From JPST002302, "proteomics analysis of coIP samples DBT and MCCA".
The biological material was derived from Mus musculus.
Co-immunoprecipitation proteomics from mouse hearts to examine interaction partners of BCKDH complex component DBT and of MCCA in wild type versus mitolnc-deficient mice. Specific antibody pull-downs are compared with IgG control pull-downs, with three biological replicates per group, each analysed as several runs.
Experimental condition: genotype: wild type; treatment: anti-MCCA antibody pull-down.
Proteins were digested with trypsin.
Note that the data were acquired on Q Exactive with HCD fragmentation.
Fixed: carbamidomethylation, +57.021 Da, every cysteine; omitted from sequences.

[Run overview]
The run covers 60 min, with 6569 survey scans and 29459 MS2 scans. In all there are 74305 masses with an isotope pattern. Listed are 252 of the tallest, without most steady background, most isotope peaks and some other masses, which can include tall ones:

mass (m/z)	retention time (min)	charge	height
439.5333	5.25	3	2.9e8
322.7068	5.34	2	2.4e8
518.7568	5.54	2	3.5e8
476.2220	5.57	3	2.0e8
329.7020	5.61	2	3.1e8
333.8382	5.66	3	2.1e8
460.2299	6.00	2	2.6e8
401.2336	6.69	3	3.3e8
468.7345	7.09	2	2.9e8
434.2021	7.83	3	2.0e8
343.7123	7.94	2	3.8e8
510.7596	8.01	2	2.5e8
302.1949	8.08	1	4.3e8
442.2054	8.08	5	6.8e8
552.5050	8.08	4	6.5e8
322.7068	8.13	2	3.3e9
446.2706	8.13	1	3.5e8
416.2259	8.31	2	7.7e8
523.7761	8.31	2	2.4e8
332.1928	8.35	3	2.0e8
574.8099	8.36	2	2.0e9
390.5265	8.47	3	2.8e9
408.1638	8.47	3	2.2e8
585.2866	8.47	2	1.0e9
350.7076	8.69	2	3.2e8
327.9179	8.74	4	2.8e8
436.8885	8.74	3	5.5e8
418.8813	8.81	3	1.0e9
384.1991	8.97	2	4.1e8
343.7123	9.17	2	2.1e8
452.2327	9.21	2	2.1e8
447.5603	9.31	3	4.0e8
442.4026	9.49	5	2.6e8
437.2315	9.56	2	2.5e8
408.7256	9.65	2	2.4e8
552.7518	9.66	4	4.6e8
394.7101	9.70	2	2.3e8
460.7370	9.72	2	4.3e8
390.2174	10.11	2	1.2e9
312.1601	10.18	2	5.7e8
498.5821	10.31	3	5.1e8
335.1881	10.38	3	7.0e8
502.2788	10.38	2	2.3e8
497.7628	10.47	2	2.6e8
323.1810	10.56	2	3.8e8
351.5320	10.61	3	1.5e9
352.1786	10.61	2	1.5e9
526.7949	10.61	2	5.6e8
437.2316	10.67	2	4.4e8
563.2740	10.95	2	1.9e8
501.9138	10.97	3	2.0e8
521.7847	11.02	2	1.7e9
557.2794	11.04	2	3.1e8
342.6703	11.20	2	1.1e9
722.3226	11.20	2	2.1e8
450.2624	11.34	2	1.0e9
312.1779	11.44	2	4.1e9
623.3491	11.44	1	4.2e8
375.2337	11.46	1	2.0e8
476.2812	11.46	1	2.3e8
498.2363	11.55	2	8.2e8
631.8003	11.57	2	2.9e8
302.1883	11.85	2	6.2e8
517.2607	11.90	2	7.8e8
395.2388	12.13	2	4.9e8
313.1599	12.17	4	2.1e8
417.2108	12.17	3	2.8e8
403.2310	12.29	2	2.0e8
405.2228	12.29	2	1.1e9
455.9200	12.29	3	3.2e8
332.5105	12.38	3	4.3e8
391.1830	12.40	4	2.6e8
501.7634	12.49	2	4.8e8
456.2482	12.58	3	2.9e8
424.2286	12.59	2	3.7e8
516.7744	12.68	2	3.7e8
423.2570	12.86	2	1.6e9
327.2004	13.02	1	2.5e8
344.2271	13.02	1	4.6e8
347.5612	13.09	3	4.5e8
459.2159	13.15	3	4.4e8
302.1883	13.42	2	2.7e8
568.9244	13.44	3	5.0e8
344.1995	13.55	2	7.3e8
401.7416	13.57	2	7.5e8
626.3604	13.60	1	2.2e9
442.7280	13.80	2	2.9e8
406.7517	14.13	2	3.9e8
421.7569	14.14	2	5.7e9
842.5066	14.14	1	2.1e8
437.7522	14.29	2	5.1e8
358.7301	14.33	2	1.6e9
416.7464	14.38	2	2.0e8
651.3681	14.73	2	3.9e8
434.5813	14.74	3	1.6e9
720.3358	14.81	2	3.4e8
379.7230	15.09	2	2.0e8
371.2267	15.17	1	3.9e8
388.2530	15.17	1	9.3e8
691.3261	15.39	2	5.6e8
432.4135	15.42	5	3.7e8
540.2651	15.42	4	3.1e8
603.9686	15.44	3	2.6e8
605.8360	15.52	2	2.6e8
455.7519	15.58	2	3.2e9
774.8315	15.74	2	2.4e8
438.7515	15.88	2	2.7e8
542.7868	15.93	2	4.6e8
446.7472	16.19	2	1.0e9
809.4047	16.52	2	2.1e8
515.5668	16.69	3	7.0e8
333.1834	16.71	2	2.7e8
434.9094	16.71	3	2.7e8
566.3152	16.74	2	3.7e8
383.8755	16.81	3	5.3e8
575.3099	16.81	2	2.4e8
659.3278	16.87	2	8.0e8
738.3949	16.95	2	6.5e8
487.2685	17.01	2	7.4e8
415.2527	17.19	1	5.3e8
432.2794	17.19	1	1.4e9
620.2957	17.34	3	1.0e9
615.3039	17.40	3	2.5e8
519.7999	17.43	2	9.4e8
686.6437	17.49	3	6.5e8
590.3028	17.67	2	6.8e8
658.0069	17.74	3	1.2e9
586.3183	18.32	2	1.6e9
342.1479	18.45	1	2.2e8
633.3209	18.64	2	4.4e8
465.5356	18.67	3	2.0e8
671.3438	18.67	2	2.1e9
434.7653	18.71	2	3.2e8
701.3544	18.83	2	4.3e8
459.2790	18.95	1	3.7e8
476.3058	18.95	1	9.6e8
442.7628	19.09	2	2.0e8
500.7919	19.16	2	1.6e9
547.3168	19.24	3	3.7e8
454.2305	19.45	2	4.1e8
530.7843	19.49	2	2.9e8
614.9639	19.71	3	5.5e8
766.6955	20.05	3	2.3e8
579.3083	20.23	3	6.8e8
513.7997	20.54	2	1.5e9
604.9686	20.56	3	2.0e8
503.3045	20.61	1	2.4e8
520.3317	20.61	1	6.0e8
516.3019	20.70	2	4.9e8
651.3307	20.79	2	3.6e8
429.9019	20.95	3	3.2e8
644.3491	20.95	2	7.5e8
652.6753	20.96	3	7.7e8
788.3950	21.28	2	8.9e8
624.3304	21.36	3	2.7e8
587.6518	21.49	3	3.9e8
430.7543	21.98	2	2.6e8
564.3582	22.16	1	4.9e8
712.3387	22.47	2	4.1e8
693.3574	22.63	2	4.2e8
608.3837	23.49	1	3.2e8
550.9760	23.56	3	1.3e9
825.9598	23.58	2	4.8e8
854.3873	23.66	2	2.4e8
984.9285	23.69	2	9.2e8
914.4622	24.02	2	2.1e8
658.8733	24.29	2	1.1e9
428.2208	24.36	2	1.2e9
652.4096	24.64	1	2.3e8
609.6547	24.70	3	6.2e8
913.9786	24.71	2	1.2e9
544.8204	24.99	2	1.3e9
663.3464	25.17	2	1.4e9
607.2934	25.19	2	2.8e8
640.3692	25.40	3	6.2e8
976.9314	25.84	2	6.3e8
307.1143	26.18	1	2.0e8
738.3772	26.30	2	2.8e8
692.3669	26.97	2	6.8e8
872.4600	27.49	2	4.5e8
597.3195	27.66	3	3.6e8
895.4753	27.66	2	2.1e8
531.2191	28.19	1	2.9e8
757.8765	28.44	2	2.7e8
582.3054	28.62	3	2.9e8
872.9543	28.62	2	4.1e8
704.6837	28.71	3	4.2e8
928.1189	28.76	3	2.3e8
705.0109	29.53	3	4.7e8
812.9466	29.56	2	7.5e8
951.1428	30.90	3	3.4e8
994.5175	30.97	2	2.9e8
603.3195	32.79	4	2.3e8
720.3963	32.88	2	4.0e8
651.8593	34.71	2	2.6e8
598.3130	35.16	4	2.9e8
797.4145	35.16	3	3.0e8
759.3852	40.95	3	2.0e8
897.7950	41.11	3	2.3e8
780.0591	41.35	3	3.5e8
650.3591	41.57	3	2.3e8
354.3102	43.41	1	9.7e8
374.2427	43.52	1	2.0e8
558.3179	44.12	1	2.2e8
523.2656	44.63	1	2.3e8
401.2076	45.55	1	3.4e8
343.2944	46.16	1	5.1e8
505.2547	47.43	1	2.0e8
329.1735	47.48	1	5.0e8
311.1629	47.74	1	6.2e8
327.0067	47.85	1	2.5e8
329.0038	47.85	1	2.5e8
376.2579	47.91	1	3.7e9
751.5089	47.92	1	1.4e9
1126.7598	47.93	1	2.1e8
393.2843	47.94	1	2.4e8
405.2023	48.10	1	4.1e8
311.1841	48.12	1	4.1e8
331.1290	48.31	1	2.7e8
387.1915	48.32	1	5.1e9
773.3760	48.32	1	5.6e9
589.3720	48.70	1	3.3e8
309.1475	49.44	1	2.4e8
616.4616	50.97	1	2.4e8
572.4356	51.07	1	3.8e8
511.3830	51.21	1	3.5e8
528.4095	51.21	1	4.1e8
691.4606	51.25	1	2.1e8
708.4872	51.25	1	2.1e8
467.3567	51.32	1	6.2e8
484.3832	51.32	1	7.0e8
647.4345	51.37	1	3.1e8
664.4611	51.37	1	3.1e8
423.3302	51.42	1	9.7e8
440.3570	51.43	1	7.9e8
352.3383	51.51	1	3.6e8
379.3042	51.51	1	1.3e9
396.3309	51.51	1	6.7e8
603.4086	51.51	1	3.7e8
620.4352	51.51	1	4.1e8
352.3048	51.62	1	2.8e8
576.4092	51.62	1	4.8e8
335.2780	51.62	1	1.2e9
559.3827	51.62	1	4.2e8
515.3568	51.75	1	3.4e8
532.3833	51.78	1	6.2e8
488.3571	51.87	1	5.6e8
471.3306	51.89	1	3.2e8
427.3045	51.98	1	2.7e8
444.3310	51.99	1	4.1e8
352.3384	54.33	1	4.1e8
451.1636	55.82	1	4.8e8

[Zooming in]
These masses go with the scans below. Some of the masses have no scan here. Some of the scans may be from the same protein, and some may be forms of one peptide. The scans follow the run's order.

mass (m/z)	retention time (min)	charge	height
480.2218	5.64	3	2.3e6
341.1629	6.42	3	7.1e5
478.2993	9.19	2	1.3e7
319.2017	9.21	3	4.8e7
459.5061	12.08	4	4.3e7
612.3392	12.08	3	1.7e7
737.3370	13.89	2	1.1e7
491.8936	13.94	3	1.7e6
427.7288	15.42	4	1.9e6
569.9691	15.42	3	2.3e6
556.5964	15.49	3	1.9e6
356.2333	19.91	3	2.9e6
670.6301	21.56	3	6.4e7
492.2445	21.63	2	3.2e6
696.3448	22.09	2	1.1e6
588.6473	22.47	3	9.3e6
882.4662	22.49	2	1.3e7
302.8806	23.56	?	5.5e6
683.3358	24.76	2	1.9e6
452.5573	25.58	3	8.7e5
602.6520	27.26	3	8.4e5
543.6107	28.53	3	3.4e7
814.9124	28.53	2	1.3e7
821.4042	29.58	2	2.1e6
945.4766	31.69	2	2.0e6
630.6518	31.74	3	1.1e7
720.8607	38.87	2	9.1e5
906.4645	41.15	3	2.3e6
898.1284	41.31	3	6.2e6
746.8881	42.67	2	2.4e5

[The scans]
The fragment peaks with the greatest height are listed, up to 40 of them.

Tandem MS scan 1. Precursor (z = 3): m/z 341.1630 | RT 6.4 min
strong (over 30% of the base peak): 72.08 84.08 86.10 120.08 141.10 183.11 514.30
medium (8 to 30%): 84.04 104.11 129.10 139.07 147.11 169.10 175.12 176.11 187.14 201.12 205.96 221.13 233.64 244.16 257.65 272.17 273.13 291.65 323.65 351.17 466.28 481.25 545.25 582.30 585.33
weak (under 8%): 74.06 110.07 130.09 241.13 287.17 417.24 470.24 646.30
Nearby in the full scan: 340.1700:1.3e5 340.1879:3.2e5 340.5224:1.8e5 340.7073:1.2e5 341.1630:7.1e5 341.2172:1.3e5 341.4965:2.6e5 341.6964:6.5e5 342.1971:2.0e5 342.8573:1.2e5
Annotated peaks: y1 +K (147.11), y1++ (74.06), y3 +M(ox)G (351.17), y5 +GH (545.25), y5++ (273.13), y6 +T (646.30), y6++ (323.65), y1-H2O (129.10), y1-NH3 (130.09), y3-CH4SO (287.17), y5-CH4SO (481.25), y5-CH4SO++ (241.13), y6-CH4SO (582.30), y6-CH4SO++ (291.65), a2 (201.12), imm. V (72.08), imm. E-H2O (84.04), imm. K-NH3 (84.08), imm. H (110.07), imm. F (120.08)
Possible peptides:
  EVFTGHM(ox)GK - toss-up, 60%
  other - toss-up, 40%
From: ATP synthase F(1) complex catalytic subunit beta, mitochondrial (Atp5f1b, P56480), if the peptide is right

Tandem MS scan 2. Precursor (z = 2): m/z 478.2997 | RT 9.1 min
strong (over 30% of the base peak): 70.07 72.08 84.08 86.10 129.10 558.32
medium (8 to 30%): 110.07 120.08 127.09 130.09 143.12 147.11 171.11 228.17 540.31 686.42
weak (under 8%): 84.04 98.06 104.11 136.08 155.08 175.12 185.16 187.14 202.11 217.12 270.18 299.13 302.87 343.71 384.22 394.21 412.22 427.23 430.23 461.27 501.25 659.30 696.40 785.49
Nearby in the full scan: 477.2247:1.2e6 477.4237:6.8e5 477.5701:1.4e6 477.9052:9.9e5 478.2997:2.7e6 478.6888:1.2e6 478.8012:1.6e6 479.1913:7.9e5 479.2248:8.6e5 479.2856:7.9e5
Annotated peaks: y1 +K (147.11), y5 (461.27), y6 +P (558.32), y7 +K (686.42), y7++ (343.71), y8 +V (785.49), b2 +GL (171.11), b3 +V (270.18), b8 (696.40), y1-H2O (129.10), y1-NH3 (130.09), y6-H2O (540.31), a2 (143.12), PG-CO internal (127.09), PG internal (155.08), VK internal (228.17), PGGS internal (299.13), PGGSL internal (412.22), imm. P (70.07), imm. V (72.08), imm. K-NH3 (84.08), imm. L/I (86.10)
Possible peptides:
  GLVKPGGSLK - near certain, 99%
From: MAb 44B1 heavy chain (HC, A0A0E4B366)

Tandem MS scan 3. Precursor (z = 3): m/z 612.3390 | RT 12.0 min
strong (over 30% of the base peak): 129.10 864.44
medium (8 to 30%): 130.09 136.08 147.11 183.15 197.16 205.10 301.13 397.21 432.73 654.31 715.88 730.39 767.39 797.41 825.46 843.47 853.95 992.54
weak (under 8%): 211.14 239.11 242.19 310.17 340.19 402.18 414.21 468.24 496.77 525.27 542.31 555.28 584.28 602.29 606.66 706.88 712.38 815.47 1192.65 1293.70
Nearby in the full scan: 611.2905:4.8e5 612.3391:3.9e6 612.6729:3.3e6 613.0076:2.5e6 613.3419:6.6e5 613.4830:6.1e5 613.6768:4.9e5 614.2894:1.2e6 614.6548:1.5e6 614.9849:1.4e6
Annotated peaks: y1 +K (147.11), y2 +Y (310.17), y3 +S (397.21), y4 +Q (525.27), y5 +E (654.31), y6 +L (767.39), y7 +P (864.44), y7++ (432.73), y8 +K (992.54), y8++ (496.77), y10 +SI (1192.65), y11 +T (1293.70), y12++ +H (715.88), y13++ +Y (797.41), y14++ +I (853.95), b2 +KI (242.19), b4 +YH (542.31), b6 +TS (730.39), b7 +I (843.47), y1-H2O (129.10), y1-NH3 (130.09), y12-H2O++ (706.88), b6-H2O (712.38), b7-H2O (825.46), a7 (815.47), prec-NH3+++ (606.66), PL-CO internal (183.15), PL internal (211.14), HT internal (239.11), YH internal (301.13), PLE internal (340.19), YHT internal (402.18), IYH internal (414.21), PLEQ internal (468.24), PLEQS internal (555.28), imm. Y (136.08)
Possible peptides:
  KIYHTSIKPLEQSYK - near certain, 99%
From: Sarcalumenin (Srl, Q7TQ48)

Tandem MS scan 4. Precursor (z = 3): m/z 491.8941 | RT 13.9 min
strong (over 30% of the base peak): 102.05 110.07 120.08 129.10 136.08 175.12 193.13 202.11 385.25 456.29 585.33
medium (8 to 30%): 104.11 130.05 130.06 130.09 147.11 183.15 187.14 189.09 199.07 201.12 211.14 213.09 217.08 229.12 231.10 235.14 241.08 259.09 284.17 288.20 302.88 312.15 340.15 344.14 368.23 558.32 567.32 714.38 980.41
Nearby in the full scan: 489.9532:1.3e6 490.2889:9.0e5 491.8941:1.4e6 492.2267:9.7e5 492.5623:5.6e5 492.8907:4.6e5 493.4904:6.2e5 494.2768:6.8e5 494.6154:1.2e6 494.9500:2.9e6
Annotated peaks: y1 +R (175.12), y2 +L (288.20), y3 +P (385.25), y3++ (193.13), y4 +A (456.29), y5 +E (585.33), y6 +E (714.38), b2 +EE (259.09), y3-NH3 (368.23), y5-H2O (567.32), b2-H2O (241.08), b3-H2O (340.15), a1 (102.05), a2 (231.10), PL-CO internal (183.15), SE-CO internal (189.09), SE-H2O internal (199.07), EV-CO internal (201.12), PL internal (211.14), SE internal (217.08), EV internal (229.12), VED internal (344.14)
Possible peptides:
  EEVEDASEEAPLR - near certain, 99%
From: a variant or close relative of Sarcalumenin (Srl, Q7TQ48)

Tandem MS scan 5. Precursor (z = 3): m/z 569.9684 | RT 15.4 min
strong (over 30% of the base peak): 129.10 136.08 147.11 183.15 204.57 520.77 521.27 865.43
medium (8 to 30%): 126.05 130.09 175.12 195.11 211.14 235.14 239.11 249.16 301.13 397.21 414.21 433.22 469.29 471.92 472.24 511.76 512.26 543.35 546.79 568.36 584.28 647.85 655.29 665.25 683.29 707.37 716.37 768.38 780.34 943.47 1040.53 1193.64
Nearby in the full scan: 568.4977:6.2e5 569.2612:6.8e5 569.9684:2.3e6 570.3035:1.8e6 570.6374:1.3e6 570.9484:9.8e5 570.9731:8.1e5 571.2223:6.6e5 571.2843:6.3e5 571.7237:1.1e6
Compared with scan 3, this peptide measures about 127.11 Da lighter. The peaks in common include that scan's y1 and y3. Moved by the same mass, divided by the ion's charge: scan 3's y8 to 865.43 (y7 here), y8++ to 433.22 (y7++ here).
Annotated peaks: y1 +K (147.11), y3 +SY (397.21), y5 +EQ(deam) (655.29), y6 +L (768.38), y7 +P (865.43), y7++ (433.22), y10 +SIK (1193.64), y11++ +T (647.85), y12++ +H (716.37), b3 +IYH (414.21), y1-H2O (129.10), y1-NH3 (130.09), y12-H2O++ (707.37), b5-H2O (584.28), a2 (249.16), imm. Y (136.08)
Possible peptides:
  IYHTSIKPLEQ(deam)SYK - near certain, 98%
From: Sarcalumenin (Srl, Q7TQ48)

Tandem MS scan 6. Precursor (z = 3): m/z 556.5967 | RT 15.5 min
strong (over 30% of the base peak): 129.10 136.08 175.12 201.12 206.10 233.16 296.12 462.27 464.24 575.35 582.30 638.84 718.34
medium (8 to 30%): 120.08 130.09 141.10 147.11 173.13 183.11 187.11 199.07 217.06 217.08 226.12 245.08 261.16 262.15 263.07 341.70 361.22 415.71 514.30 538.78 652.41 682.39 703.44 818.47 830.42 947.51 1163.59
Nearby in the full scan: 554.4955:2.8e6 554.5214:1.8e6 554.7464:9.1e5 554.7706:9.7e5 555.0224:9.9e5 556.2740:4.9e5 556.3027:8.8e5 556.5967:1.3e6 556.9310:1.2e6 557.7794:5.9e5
Annotated peaks: y1 +R (175.12), y2 +S (262.15), y3 +V (361.22), y4 +T (462.27), y5 +L (575.35), y6 +K (703.44), y7 +D (818.47), y8 +E (947.51), y9++ +E (538.78), y10 +S (1163.59), y10++ (582.30), y11++ +L (638.84), b2 +M(ox)D (263.07), b2-CH4SO (199.07)
Possible peptides:
  M(ox)DELSEEDKLTVSR - near certain, 99%
From: ATP synthase F(1) complex catalytic subunit beta, mitochondrial (Atp5f1b, P56480)

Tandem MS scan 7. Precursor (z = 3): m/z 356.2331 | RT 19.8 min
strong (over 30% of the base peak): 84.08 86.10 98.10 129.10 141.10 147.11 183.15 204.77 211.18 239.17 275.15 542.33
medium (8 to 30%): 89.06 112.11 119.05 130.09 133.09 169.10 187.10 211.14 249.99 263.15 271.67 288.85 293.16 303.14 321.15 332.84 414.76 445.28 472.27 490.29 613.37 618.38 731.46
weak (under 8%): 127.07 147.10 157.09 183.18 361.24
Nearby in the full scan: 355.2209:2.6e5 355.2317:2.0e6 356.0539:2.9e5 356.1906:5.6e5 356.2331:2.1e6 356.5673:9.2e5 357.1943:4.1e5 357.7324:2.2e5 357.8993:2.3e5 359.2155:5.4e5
Annotated peaks: y1 +K (147.11), y3 +TI (361.24), y4 +E (490.29), y5 +K (618.38), y6 +L (731.46), y7++ +P (414.76), b2 +(+26)-LV (239.17), y1-H2O (129.10), y1-NH3 (130.09), y4-H2O (472.27), a1 (112.11), a2 (211.18), imm. K-NH3 (84.08), imm. L/I (86.10)
Possible peptides:
  (+26)-LVPLKETIK - likely, 80%
  other - long shot, 20%
From: ATP synthase F(1) complex catalytic subunit beta, mitochondrial (Atp5f1b, P56480), if the peptide is right

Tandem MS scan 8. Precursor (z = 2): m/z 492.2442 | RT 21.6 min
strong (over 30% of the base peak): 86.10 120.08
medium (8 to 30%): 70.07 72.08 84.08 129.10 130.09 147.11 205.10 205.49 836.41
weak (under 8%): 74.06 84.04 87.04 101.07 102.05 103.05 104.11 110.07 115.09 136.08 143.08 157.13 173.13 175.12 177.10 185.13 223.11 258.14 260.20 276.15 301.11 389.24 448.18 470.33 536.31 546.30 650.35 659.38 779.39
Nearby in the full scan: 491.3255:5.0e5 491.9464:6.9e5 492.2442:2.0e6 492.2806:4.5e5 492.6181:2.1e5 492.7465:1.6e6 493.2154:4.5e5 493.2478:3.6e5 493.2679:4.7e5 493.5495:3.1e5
Annotated peaks: y1 +K (147.11), y2 +E (276.15), y3 +L (389.24), y4 +F (536.31), y5 +N (650.35), y6 +Q(deam) (779.39), y7 +G (836.41), b2 +FG (205.10), b4 +Q(deam)N (448.18), y1-H2O (129.10), y1-NH3 (130.09), y2-H2O (258.14), a2 (177.10), GQ(deam)N internal (301.11), imm. E-H2O (84.04), imm. K-NH3 (84.08), imm. L/I (86.10), imm. E (102.05), imm. F (120.08)
Possible peptides:
  FGQ(deam)NFLEK - very likely, 95%
  FGQN(deam)FLEK - long shot, 5%
The doubt is over which residue is modified.
From: Sarcalumenin (Srl, Q7TQ48)

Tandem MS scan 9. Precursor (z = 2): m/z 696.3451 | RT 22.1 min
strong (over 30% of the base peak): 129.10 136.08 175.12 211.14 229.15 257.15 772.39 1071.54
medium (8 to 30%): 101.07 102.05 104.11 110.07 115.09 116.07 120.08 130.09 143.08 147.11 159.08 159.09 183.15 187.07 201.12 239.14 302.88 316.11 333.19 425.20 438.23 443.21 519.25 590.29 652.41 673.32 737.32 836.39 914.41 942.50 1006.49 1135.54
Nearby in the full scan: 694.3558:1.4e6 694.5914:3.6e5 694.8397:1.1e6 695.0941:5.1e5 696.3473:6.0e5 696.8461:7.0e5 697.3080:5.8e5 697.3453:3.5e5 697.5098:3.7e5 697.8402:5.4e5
Annotated peaks: y1 +R (175.12), y3 +SA (333.19), y5 +AD (519.25), y6 +A (590.29), y7 +M(ox) (737.32), y8 +V (836.39), y10 +GI (1006.49), y11 +E (1135.54), b2 +(ac)-TI (257.15), b4 +EG (443.21), y7-CH4SO (673.32), y8-CH4SO (772.39), y10-CH4SO (942.50), y11-CH4SO (1071.54), b2-H2O (239.14), b4-H2O (425.20), a1 (116.07), a2 (229.15), AA-CO internal (115.09), AA internal (143.08), SA internal (159.08), EG internal (187.07), imm. E (102.05)
Possible peptides:
  (ac)-TIEGIVM(ox)AADSAR - likely, 80%
  other - long shot, 20%
From: Sarcalumenin (Srl, Q7TQ48), if the peptide is right

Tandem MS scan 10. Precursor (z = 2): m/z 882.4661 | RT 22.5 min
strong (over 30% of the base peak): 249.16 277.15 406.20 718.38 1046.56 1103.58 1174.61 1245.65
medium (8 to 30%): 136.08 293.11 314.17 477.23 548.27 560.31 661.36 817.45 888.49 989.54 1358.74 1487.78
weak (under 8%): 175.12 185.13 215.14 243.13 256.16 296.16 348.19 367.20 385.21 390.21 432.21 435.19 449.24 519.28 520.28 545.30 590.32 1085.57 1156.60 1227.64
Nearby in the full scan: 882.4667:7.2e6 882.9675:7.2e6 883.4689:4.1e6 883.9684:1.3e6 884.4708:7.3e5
Annotated peaks: y1 +R (175.12), y3 +NT (390.21), y5 +GL (560.31), y8 +VGT (817.45), y9 +A (888.49), y10 +T (989.54), y13 +AGG (1174.61), y14 +A (1245.65), y15 +L (1358.74), y16 +E (1487.78), b2 +IY (277.15), b3 +E (406.20), b4 +L (519.28), b5 +A (590.32), b6 +A (661.36), b7 +G (718.38), b11 (1046.56), b12 +G (1103.58), y13-H2O (1156.60), y14-H2O (1227.64), b12-H2O (1085.57), a2 (249.16), LA internal (185.13), EL-CO internal (215.14), EL internal (243.13), LAA internal (256.16), YE internal (293.11), ELA-H2O internal (296.16), ELA internal (314.17), ELAA internal (385.21), YELA internal (477.23), imm. Y (136.08)
Possible peptides:
  IYELAAGGTAVGTGLNTR - near certain, 99%
From: Fumarate hydratase, mitochondrial (Fh, P97807)

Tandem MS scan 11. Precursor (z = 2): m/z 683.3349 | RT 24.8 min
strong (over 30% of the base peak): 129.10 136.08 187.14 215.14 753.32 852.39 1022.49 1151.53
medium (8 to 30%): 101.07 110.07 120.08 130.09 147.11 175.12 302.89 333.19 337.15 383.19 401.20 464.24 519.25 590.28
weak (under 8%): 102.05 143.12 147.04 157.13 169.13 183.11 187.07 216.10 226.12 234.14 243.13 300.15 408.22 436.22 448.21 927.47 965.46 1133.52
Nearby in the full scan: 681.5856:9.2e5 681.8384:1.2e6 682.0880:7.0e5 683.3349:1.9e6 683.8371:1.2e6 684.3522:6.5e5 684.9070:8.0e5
Annotated peaks: y1 +R (175.12), y3 +SA (333.19), y4 +D (448.21), y5 +A (519.25), y6 +A (590.28), y7 +M(diox) (753.32), y8 +V (852.39), y9 +I (965.46), y10 +G (1022.49), y11 +E (1151.53), b2 +TI (215.14), b4 +EG (401.20), y11-H2O (1133.52), b4-H2O (383.19), a2 (187.14), EG internal (187.07), IE internal (243.13), IEG internal (300.15), imm. E (102.05)
Possible peptides:
  TIEGIVM(diox)AADSAR - very likely, 90%
From: Sarcalumenin (Srl, Q7TQ48)

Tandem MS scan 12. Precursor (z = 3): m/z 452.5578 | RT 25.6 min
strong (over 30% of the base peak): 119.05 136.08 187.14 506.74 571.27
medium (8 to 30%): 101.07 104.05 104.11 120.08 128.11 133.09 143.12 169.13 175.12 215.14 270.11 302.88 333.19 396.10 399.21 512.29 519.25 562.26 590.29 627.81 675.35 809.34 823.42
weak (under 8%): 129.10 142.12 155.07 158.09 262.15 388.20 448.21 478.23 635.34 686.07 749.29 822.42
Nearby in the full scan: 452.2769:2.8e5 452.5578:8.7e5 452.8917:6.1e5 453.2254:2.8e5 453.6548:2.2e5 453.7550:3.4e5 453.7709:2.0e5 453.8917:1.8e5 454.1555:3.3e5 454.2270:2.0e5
Annotated peaks: none
Possible peptides: no confident match

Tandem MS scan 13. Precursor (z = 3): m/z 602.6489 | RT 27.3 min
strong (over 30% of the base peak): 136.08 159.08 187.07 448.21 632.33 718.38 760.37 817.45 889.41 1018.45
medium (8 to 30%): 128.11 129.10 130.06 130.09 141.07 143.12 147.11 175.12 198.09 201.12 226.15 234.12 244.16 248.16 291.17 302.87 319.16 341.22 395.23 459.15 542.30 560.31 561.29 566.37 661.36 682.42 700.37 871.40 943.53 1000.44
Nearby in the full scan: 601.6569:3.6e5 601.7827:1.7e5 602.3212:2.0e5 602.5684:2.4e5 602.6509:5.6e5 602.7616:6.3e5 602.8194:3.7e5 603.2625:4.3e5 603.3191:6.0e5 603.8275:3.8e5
Against scan 10, the neutral mass is about 42.01 Da heavier. Shared peaks include that scan's y1, y5 and y8. Shifted by that mass: that scan's b2 to 319.16, b3 to 448.21, b4 to 561.29, b5 to 632.33.
Annotated peaks: y1 +R (175.12), y5 (560.31), y6 +T (661.36), y7 +G (718.38), y8 +V (817.45), b2 +(ac)-IY (319.16), b3 +E (448.21), b4 +L (561.29), b5 +A (632.33), y7-H2O (700.37), a1 (128.11), a2 (291.17), GT-H2O internal (141.07), GT internal (159.08), imm. Y (136.08)
Possible peptides:
  (ac)-IYELAAGGTAVGTGLNTR - very likely, 85%
  other - long shot, 15%
From: Fumarate hydratase, mitochondrial (Fh, P97807)

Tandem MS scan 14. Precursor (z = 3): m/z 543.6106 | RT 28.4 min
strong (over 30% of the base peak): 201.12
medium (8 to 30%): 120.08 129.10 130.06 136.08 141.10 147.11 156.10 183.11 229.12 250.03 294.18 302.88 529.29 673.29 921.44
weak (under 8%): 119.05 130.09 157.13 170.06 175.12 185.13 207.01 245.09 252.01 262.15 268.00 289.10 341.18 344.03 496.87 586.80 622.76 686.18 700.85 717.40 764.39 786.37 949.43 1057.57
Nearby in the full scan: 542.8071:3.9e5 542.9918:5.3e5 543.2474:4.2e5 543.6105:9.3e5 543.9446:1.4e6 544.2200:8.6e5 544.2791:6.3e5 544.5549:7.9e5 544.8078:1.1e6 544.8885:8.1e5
Annotated peaks: y1 +K (147.11), y2 +F (294.18), y5 +FYI (717.40), y8 +PDK (1057.57), y8++ (529.29), y9++ +D (586.80), y11++ +VE (700.85), b2 +DI (229.12), y1-H2O (129.10), y1-NH3 (130.09), a2 (201.12), PDK internal (341.18), PDKFYI internal (764.39), imm. F (120.08), imm. Y (136.08)
Possible peptides:
  DIVEDPDKFYIFK - near certain, 99%
From: Sarcalumenin (Srl, Q7TQ48)

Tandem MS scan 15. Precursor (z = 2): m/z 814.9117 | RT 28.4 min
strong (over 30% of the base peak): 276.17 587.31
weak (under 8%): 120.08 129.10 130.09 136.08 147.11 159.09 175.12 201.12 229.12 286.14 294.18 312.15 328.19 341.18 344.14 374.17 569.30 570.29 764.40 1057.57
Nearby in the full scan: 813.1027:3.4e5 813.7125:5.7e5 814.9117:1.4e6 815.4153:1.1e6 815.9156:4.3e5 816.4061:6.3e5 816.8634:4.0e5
Same neutral mass as scan 14, at another charge and at about the same time. Recurring here: that scan's b2, y1, y2 and y8.
Annotated peaks: y1 +K (147.11), y2 +F (294.18), y8 (1057.57), b2 +DI (229.12), b3 +V (328.19), y1-H2O (129.10), y1-NH3 (130.09), a2 (201.12), imm. F (120.08), imm. Y (136.08)
Possible peptides:
  DIVEDPDKFYIFK - very likely, 90%
From: Sarcalumenin (Srl, Q7TQ48)

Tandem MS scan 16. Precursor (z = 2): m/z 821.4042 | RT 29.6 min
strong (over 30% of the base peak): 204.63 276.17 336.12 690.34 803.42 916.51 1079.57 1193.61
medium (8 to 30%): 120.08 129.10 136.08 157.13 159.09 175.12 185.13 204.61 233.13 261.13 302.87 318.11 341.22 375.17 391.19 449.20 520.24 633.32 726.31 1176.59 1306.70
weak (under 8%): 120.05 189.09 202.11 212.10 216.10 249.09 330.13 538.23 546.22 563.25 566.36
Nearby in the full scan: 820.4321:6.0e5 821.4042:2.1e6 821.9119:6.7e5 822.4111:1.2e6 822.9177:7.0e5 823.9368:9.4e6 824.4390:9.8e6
Annotated peaks: y1 +R (175.12), y2 +T (276.17), y3 +D (391.19), y4 +E (520.24), y5 +L (633.32), y6 +G (690.34), y7 +L (803.42), y8 +L (916.51), y9 +Y (1079.57), y10 +N (1193.61), y11 +I (1306.70), b2 +ST (189.09), b3 +M(ox) (336.12), b4 +I (449.20), b5 +N (563.25), b6 +Y (726.31), y10-NH3 (1176.59), b3-H2O (318.11), b5-NH3 (546.22), M(ox)I-CO internal (233.13), TM(ox) internal (249.09), M(ox)I internal (261.13), M(ox)IN internal (375.17), M(ox)INY internal (538.23), imm. Y (136.08)
Possible peptides:
  STM(ox)INYLLGLEDTR - very likely, 90%
From: Sarcalumenin (Srl, Q7TQ48)

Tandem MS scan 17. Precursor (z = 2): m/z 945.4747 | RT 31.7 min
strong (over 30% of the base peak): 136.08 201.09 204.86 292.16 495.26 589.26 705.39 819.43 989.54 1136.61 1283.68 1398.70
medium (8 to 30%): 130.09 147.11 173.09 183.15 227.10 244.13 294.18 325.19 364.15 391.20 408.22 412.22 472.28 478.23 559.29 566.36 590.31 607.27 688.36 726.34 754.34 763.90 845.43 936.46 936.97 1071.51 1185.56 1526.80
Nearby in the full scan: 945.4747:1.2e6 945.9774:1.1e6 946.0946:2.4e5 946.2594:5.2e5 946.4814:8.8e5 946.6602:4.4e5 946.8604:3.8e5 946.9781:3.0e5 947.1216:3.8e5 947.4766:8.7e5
Annotated peaks: y1 +K (147.11), y2 +F (294.18), y3 +N (408.22), y4 +S (495.26), y6 +PI (705.39), y7 +N (819.43), y9 +GI (989.54), y10 +F (1136.61), y11 +F (1283.68), y12 +D (1398.70), y13 +K (1526.80), y13++ (763.90), y14++ +Y (845.43), b2 +EA (201.09), b3 +Y (364.15), b5 +KD (607.27), b6 +F (754.34), b9 +FGI (1071.51), b10 +N (1185.56), y1-NH3 (130.09), y3-NH3 (391.20), y4-NH3 (478.23), y6-NH3 (688.36), b5-H2O (589.26), a2 (173.09), a6 (726.34), prec-H2O++ (936.46), prec-NH3++ (936.97), KD internal (244.13), YK internal (292.16), INP internal (325.19), NPIS internal (412.22), PISNF internal (559.29), imm. Y (136.08)
Possible peptides:
  EAYKDFFGINPISNFK - near certain, 99%
From: Sarcalumenin (Srl, Q7TQ48)

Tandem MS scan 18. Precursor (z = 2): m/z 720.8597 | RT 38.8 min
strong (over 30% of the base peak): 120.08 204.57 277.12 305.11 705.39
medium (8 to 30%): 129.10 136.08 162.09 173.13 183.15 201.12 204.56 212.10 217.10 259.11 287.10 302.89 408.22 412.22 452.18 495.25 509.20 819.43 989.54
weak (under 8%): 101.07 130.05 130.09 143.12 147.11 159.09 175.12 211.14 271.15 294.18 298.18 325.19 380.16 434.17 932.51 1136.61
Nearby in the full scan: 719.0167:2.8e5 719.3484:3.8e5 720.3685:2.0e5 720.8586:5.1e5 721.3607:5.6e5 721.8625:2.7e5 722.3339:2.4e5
Relative to scan 17, the neutral mass is about 449.23 Da lighter. Shared peaks include scan 17's y1, y2, y3, y4, y6, y7, y9 and y10. Moved by the same mass: that scan's b6 to 305.11 (b2 here).
Annotated peaks: y1 +K (147.11), y2 +F (294.18), y3 +N (408.22), y4 +S (495.25), y6 +PI (705.39), y7 +N (819.43), y8 +I (932.51), y9 +G (989.54), y10 +F (1136.61), b2 +(ac)-DF (305.11), b3 +F (452.18), b4 +G (509.20), y1-H2O (129.10), y1-NH3 (130.09), b2-H2O (287.10), b3-H2O (434.17), a1 (130.05), a2 (277.12), IS-CO internal (173.13), PI-CO internal (183.15), IS internal (201.12), PI internal (211.14), NP internal (212.10), PIS internal (298.18), INP internal (325.19), NPIS internal (412.22), imm. F (120.08)
Possible peptides:
  (ac)-DFFGINPISNFK - likely, 80%
  other - long shot, 20%
From: Sarcalumenin (Srl, Q7TQ48), if the peptide is right

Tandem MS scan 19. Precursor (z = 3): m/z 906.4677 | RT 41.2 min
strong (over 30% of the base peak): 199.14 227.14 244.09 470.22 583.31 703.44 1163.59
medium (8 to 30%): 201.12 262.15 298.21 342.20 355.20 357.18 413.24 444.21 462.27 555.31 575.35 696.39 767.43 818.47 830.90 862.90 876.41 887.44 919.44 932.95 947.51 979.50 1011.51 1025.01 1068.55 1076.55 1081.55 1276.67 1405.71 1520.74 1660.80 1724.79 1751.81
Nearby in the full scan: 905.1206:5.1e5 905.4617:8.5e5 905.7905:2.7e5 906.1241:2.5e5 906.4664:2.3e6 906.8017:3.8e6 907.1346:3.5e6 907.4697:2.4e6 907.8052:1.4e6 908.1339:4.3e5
Relative to scan 6, the neutral mass is about 1049.61 Da heavier. The peaks in common include that scan's y2, y4, y5, y6, y7, y8 and y10.
Annotated peaks: y2 +SR (262.15), y4 +TV (462.27), y5 +L (575.35), y6 +K (703.44), y7 +D (818.47), y8 +E (947.51), y9 +E (1076.55), y10 +S (1163.59), y11 +L (1276.67), y12 +E (1405.71), y13 +D (1520.74), y15 +GM(ox) (1724.79), y15++ (862.90), y16++ +L (919.44), y18++ +AI (1011.51), b2 +(+26)-SL (227.14), b3 +Q (355.20), b4 +D (470.22), b5 +I (583.31), b6 +I (696.39), b7 +A (767.43), y15-CH4SO (1660.80), y15-CH4SO++ (830.90), y16-CH4SO++ (887.44), y18-CH4SO++ (979.50), a2 (199.14), a5 (555.31), LS internal (201.12), QD internal (244.09), IIA internal (298.21), DII internal (342.20), LQD internal (357.18), DIIA internal (413.24)
Possible peptides:
  (+26)-SLQDIIAILGM(ox)DELSEEDKLTVSR - very likely, 90%
From: ATP synthase F(1) complex catalytic subunit beta, mitochondrial (Atp5f1b, P56480)

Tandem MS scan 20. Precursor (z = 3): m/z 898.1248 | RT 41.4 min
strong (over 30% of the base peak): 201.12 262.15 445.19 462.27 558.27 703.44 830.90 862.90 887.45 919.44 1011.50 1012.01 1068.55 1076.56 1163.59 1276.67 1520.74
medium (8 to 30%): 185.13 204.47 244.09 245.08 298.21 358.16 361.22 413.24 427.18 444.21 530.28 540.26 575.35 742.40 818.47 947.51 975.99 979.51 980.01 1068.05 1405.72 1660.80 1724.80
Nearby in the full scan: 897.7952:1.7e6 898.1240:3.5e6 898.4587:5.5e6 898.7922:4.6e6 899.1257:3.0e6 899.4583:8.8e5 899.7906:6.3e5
Against scan 19, this peptide measures about 25.03 Da lighter. Shared peaks include that scan's y10, y11, y12, y13, y15, y15++, y16++ and y18++. Moved by the same mass: scan 19's b4 to 445.19, b5 to 558.27, b7 to 742.40.
Annotated peaks: y2 +SR (262.15), y3 +V (361.22), y4 +T (462.27), y5 +L (575.35), y6 +K (703.44), y7 +D (818.47), y8 +E (947.51), y9 +E (1076.56), y10 +S (1163.59), y11 +L (1276.67), y12 +E (1405.72), y13 +D (1520.74), y15 +GM(ox) (1724.80), y15++ (862.90), y16++ +L (919.44), y17++ +I (975.99), y18++ +A (1011.50), y19++ +I (1068.05), b2 +SL (201.12), b4 +Q(deam)D (445.19), b5 +I (558.27), b7 +IA (742.40), y15-CH4SO (1660.80), y15-CH4SO++ (830.90), y16-CH4SO++ (887.45), y18-CH4SO++ (979.51), b4-H2O (427.18), b5-H2O (540.26), a5 (530.28), IA internal (185.13), Q(deam)D internal (245.08), IIA internal (298.21), LQ(deam)D internal (358.16), DIIA internal (413.24), y18-CH4SO++ 13C (980.01), y18++ 13C (1012.01), y19++ 13C (1068.55)
Possible peptides:
  SLQ(deam)DIIAILGM(ox)DELSEEDKLTVSR - near certain, 98%
From: ATP synthase F(1) complex catalytic subunit beta, mitochondrial (Atp5f1b, P56480)

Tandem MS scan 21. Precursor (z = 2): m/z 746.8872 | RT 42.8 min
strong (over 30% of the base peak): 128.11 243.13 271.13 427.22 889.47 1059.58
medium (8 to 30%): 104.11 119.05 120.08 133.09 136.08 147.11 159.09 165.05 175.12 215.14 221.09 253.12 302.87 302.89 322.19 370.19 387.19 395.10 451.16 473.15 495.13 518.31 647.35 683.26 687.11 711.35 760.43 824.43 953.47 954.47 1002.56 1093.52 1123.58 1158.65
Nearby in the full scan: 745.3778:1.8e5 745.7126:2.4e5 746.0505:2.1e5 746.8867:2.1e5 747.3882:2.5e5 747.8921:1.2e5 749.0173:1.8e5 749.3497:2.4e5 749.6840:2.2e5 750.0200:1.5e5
Annotated peaks: y1 +R (175.12), y2 +F (322.19), y5 +EM(ox)L (711.35), y6 +L (824.43), y7 +E (953.47), y9 +GL (1123.58), b2 +(ac)-LD (271.13), b3 +V (370.19), b4 +G (427.22), y4-CH4SO (518.31), y5-CH4SO (647.35), y6-CH4SO (760.43), y7-CH4SO (889.47), y8-CH4SO (1002.56), y9-CH4SO (1059.58), y10-CH4SO (1158.65), b2-H2O (253.12), a1 (128.11), a2 (243.13), imm. F (120.08)
Possible peptides:
  (ac)-LDVGLELEM(ox)LFR - very likely, 85%
  other - long shot, 15%
From: Sarcalumenin (Srl, Q7TQ48)

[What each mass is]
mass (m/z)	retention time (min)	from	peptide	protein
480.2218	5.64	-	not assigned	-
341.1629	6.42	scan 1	EVFTGHM(ox)GK (uncertain)	Atp5f1b, if the peptide is right
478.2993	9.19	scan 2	GLVKPGGSLK	MAb 44B1 heavy chain (A0A0E4B366)
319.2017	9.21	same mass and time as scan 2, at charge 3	GLVKPGGSLK	MAb 44B1 heavy chain (A0A0E4B366)
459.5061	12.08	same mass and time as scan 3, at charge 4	KIYHTSIKPLEQSYK	Srl
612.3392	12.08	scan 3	KIYHTSIKPLEQSYK	Srl
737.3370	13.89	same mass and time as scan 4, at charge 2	EEVEDASEEAPLR	a variant or close relative of Srl
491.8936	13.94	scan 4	EEVEDASEEAPLR	a variant or close relative of Srl
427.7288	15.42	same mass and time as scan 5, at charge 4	IYHTSIKPLEQ(deam)SYK	Srl
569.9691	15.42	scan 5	IYHTSIKPLEQ(deam)SYK	Srl
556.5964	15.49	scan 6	M(ox)DELSEEDKLTVSR	Atp5f1b
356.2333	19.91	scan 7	(+26)-LVPLKETIK (uncertain)	Atp5f1b, if the peptide is right
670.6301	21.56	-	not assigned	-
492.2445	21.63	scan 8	FGQ(deam)NFLEK (site uncertain)	Srl
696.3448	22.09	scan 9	(ac)-TIEGIVM(ox)AADSAR (uncertain)	Srl, if the peptide is right
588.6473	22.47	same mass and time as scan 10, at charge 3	IYELAAGGTAVGTGLNTR	Fh
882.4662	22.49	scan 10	IYELAAGGTAVGTGLNTR	Fh
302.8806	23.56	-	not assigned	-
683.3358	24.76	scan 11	TIEGIVM(diox)AADSAR	Srl
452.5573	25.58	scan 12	not assigned	-
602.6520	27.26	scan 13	(ac)-IYELAAGGTAVGTGLNTR	Fh
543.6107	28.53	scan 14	DIVEDPDKFYIFK	Srl
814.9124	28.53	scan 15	DIVEDPDKFYIFK	Srl
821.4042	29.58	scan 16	STM(ox)INYLLGLEDTR	Srl
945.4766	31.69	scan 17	EAYKDFFGINPISNFK	Srl
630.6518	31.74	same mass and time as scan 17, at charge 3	EAYKDFFGINPISNFK	Srl
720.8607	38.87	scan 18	(ac)-DFFGINPISNFK (uncertain)	Srl, if the peptide is right
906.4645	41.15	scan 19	(+26)-SLQDIIAILGM(ox)DELSEEDKLTVSR	Atp5f1b
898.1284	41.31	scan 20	SLQ(deam)DIIAILGM(ox)DELSEEDKLTVSR	Atp5f1b
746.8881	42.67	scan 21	(ac)-LDVGLELEM(ox)LFR	Srl

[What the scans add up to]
- Scans 3, 4, 5, 8, 11, 14, 15, 16, 17 and 21: 9 peptides of Sarcalumenin (Srl, Q7TQ48) or of its close relatives. Scans 9 and 18 may belong here too.
- Scans 6, 19 and 20: 2 peptides of ATP synthase F(1) complex catalytic subunit beta, mitochondrial (Atp5f1b, P56480). These scans cover residues 433-456 of its 529 residues. Scans 1 and 7 may belong here too.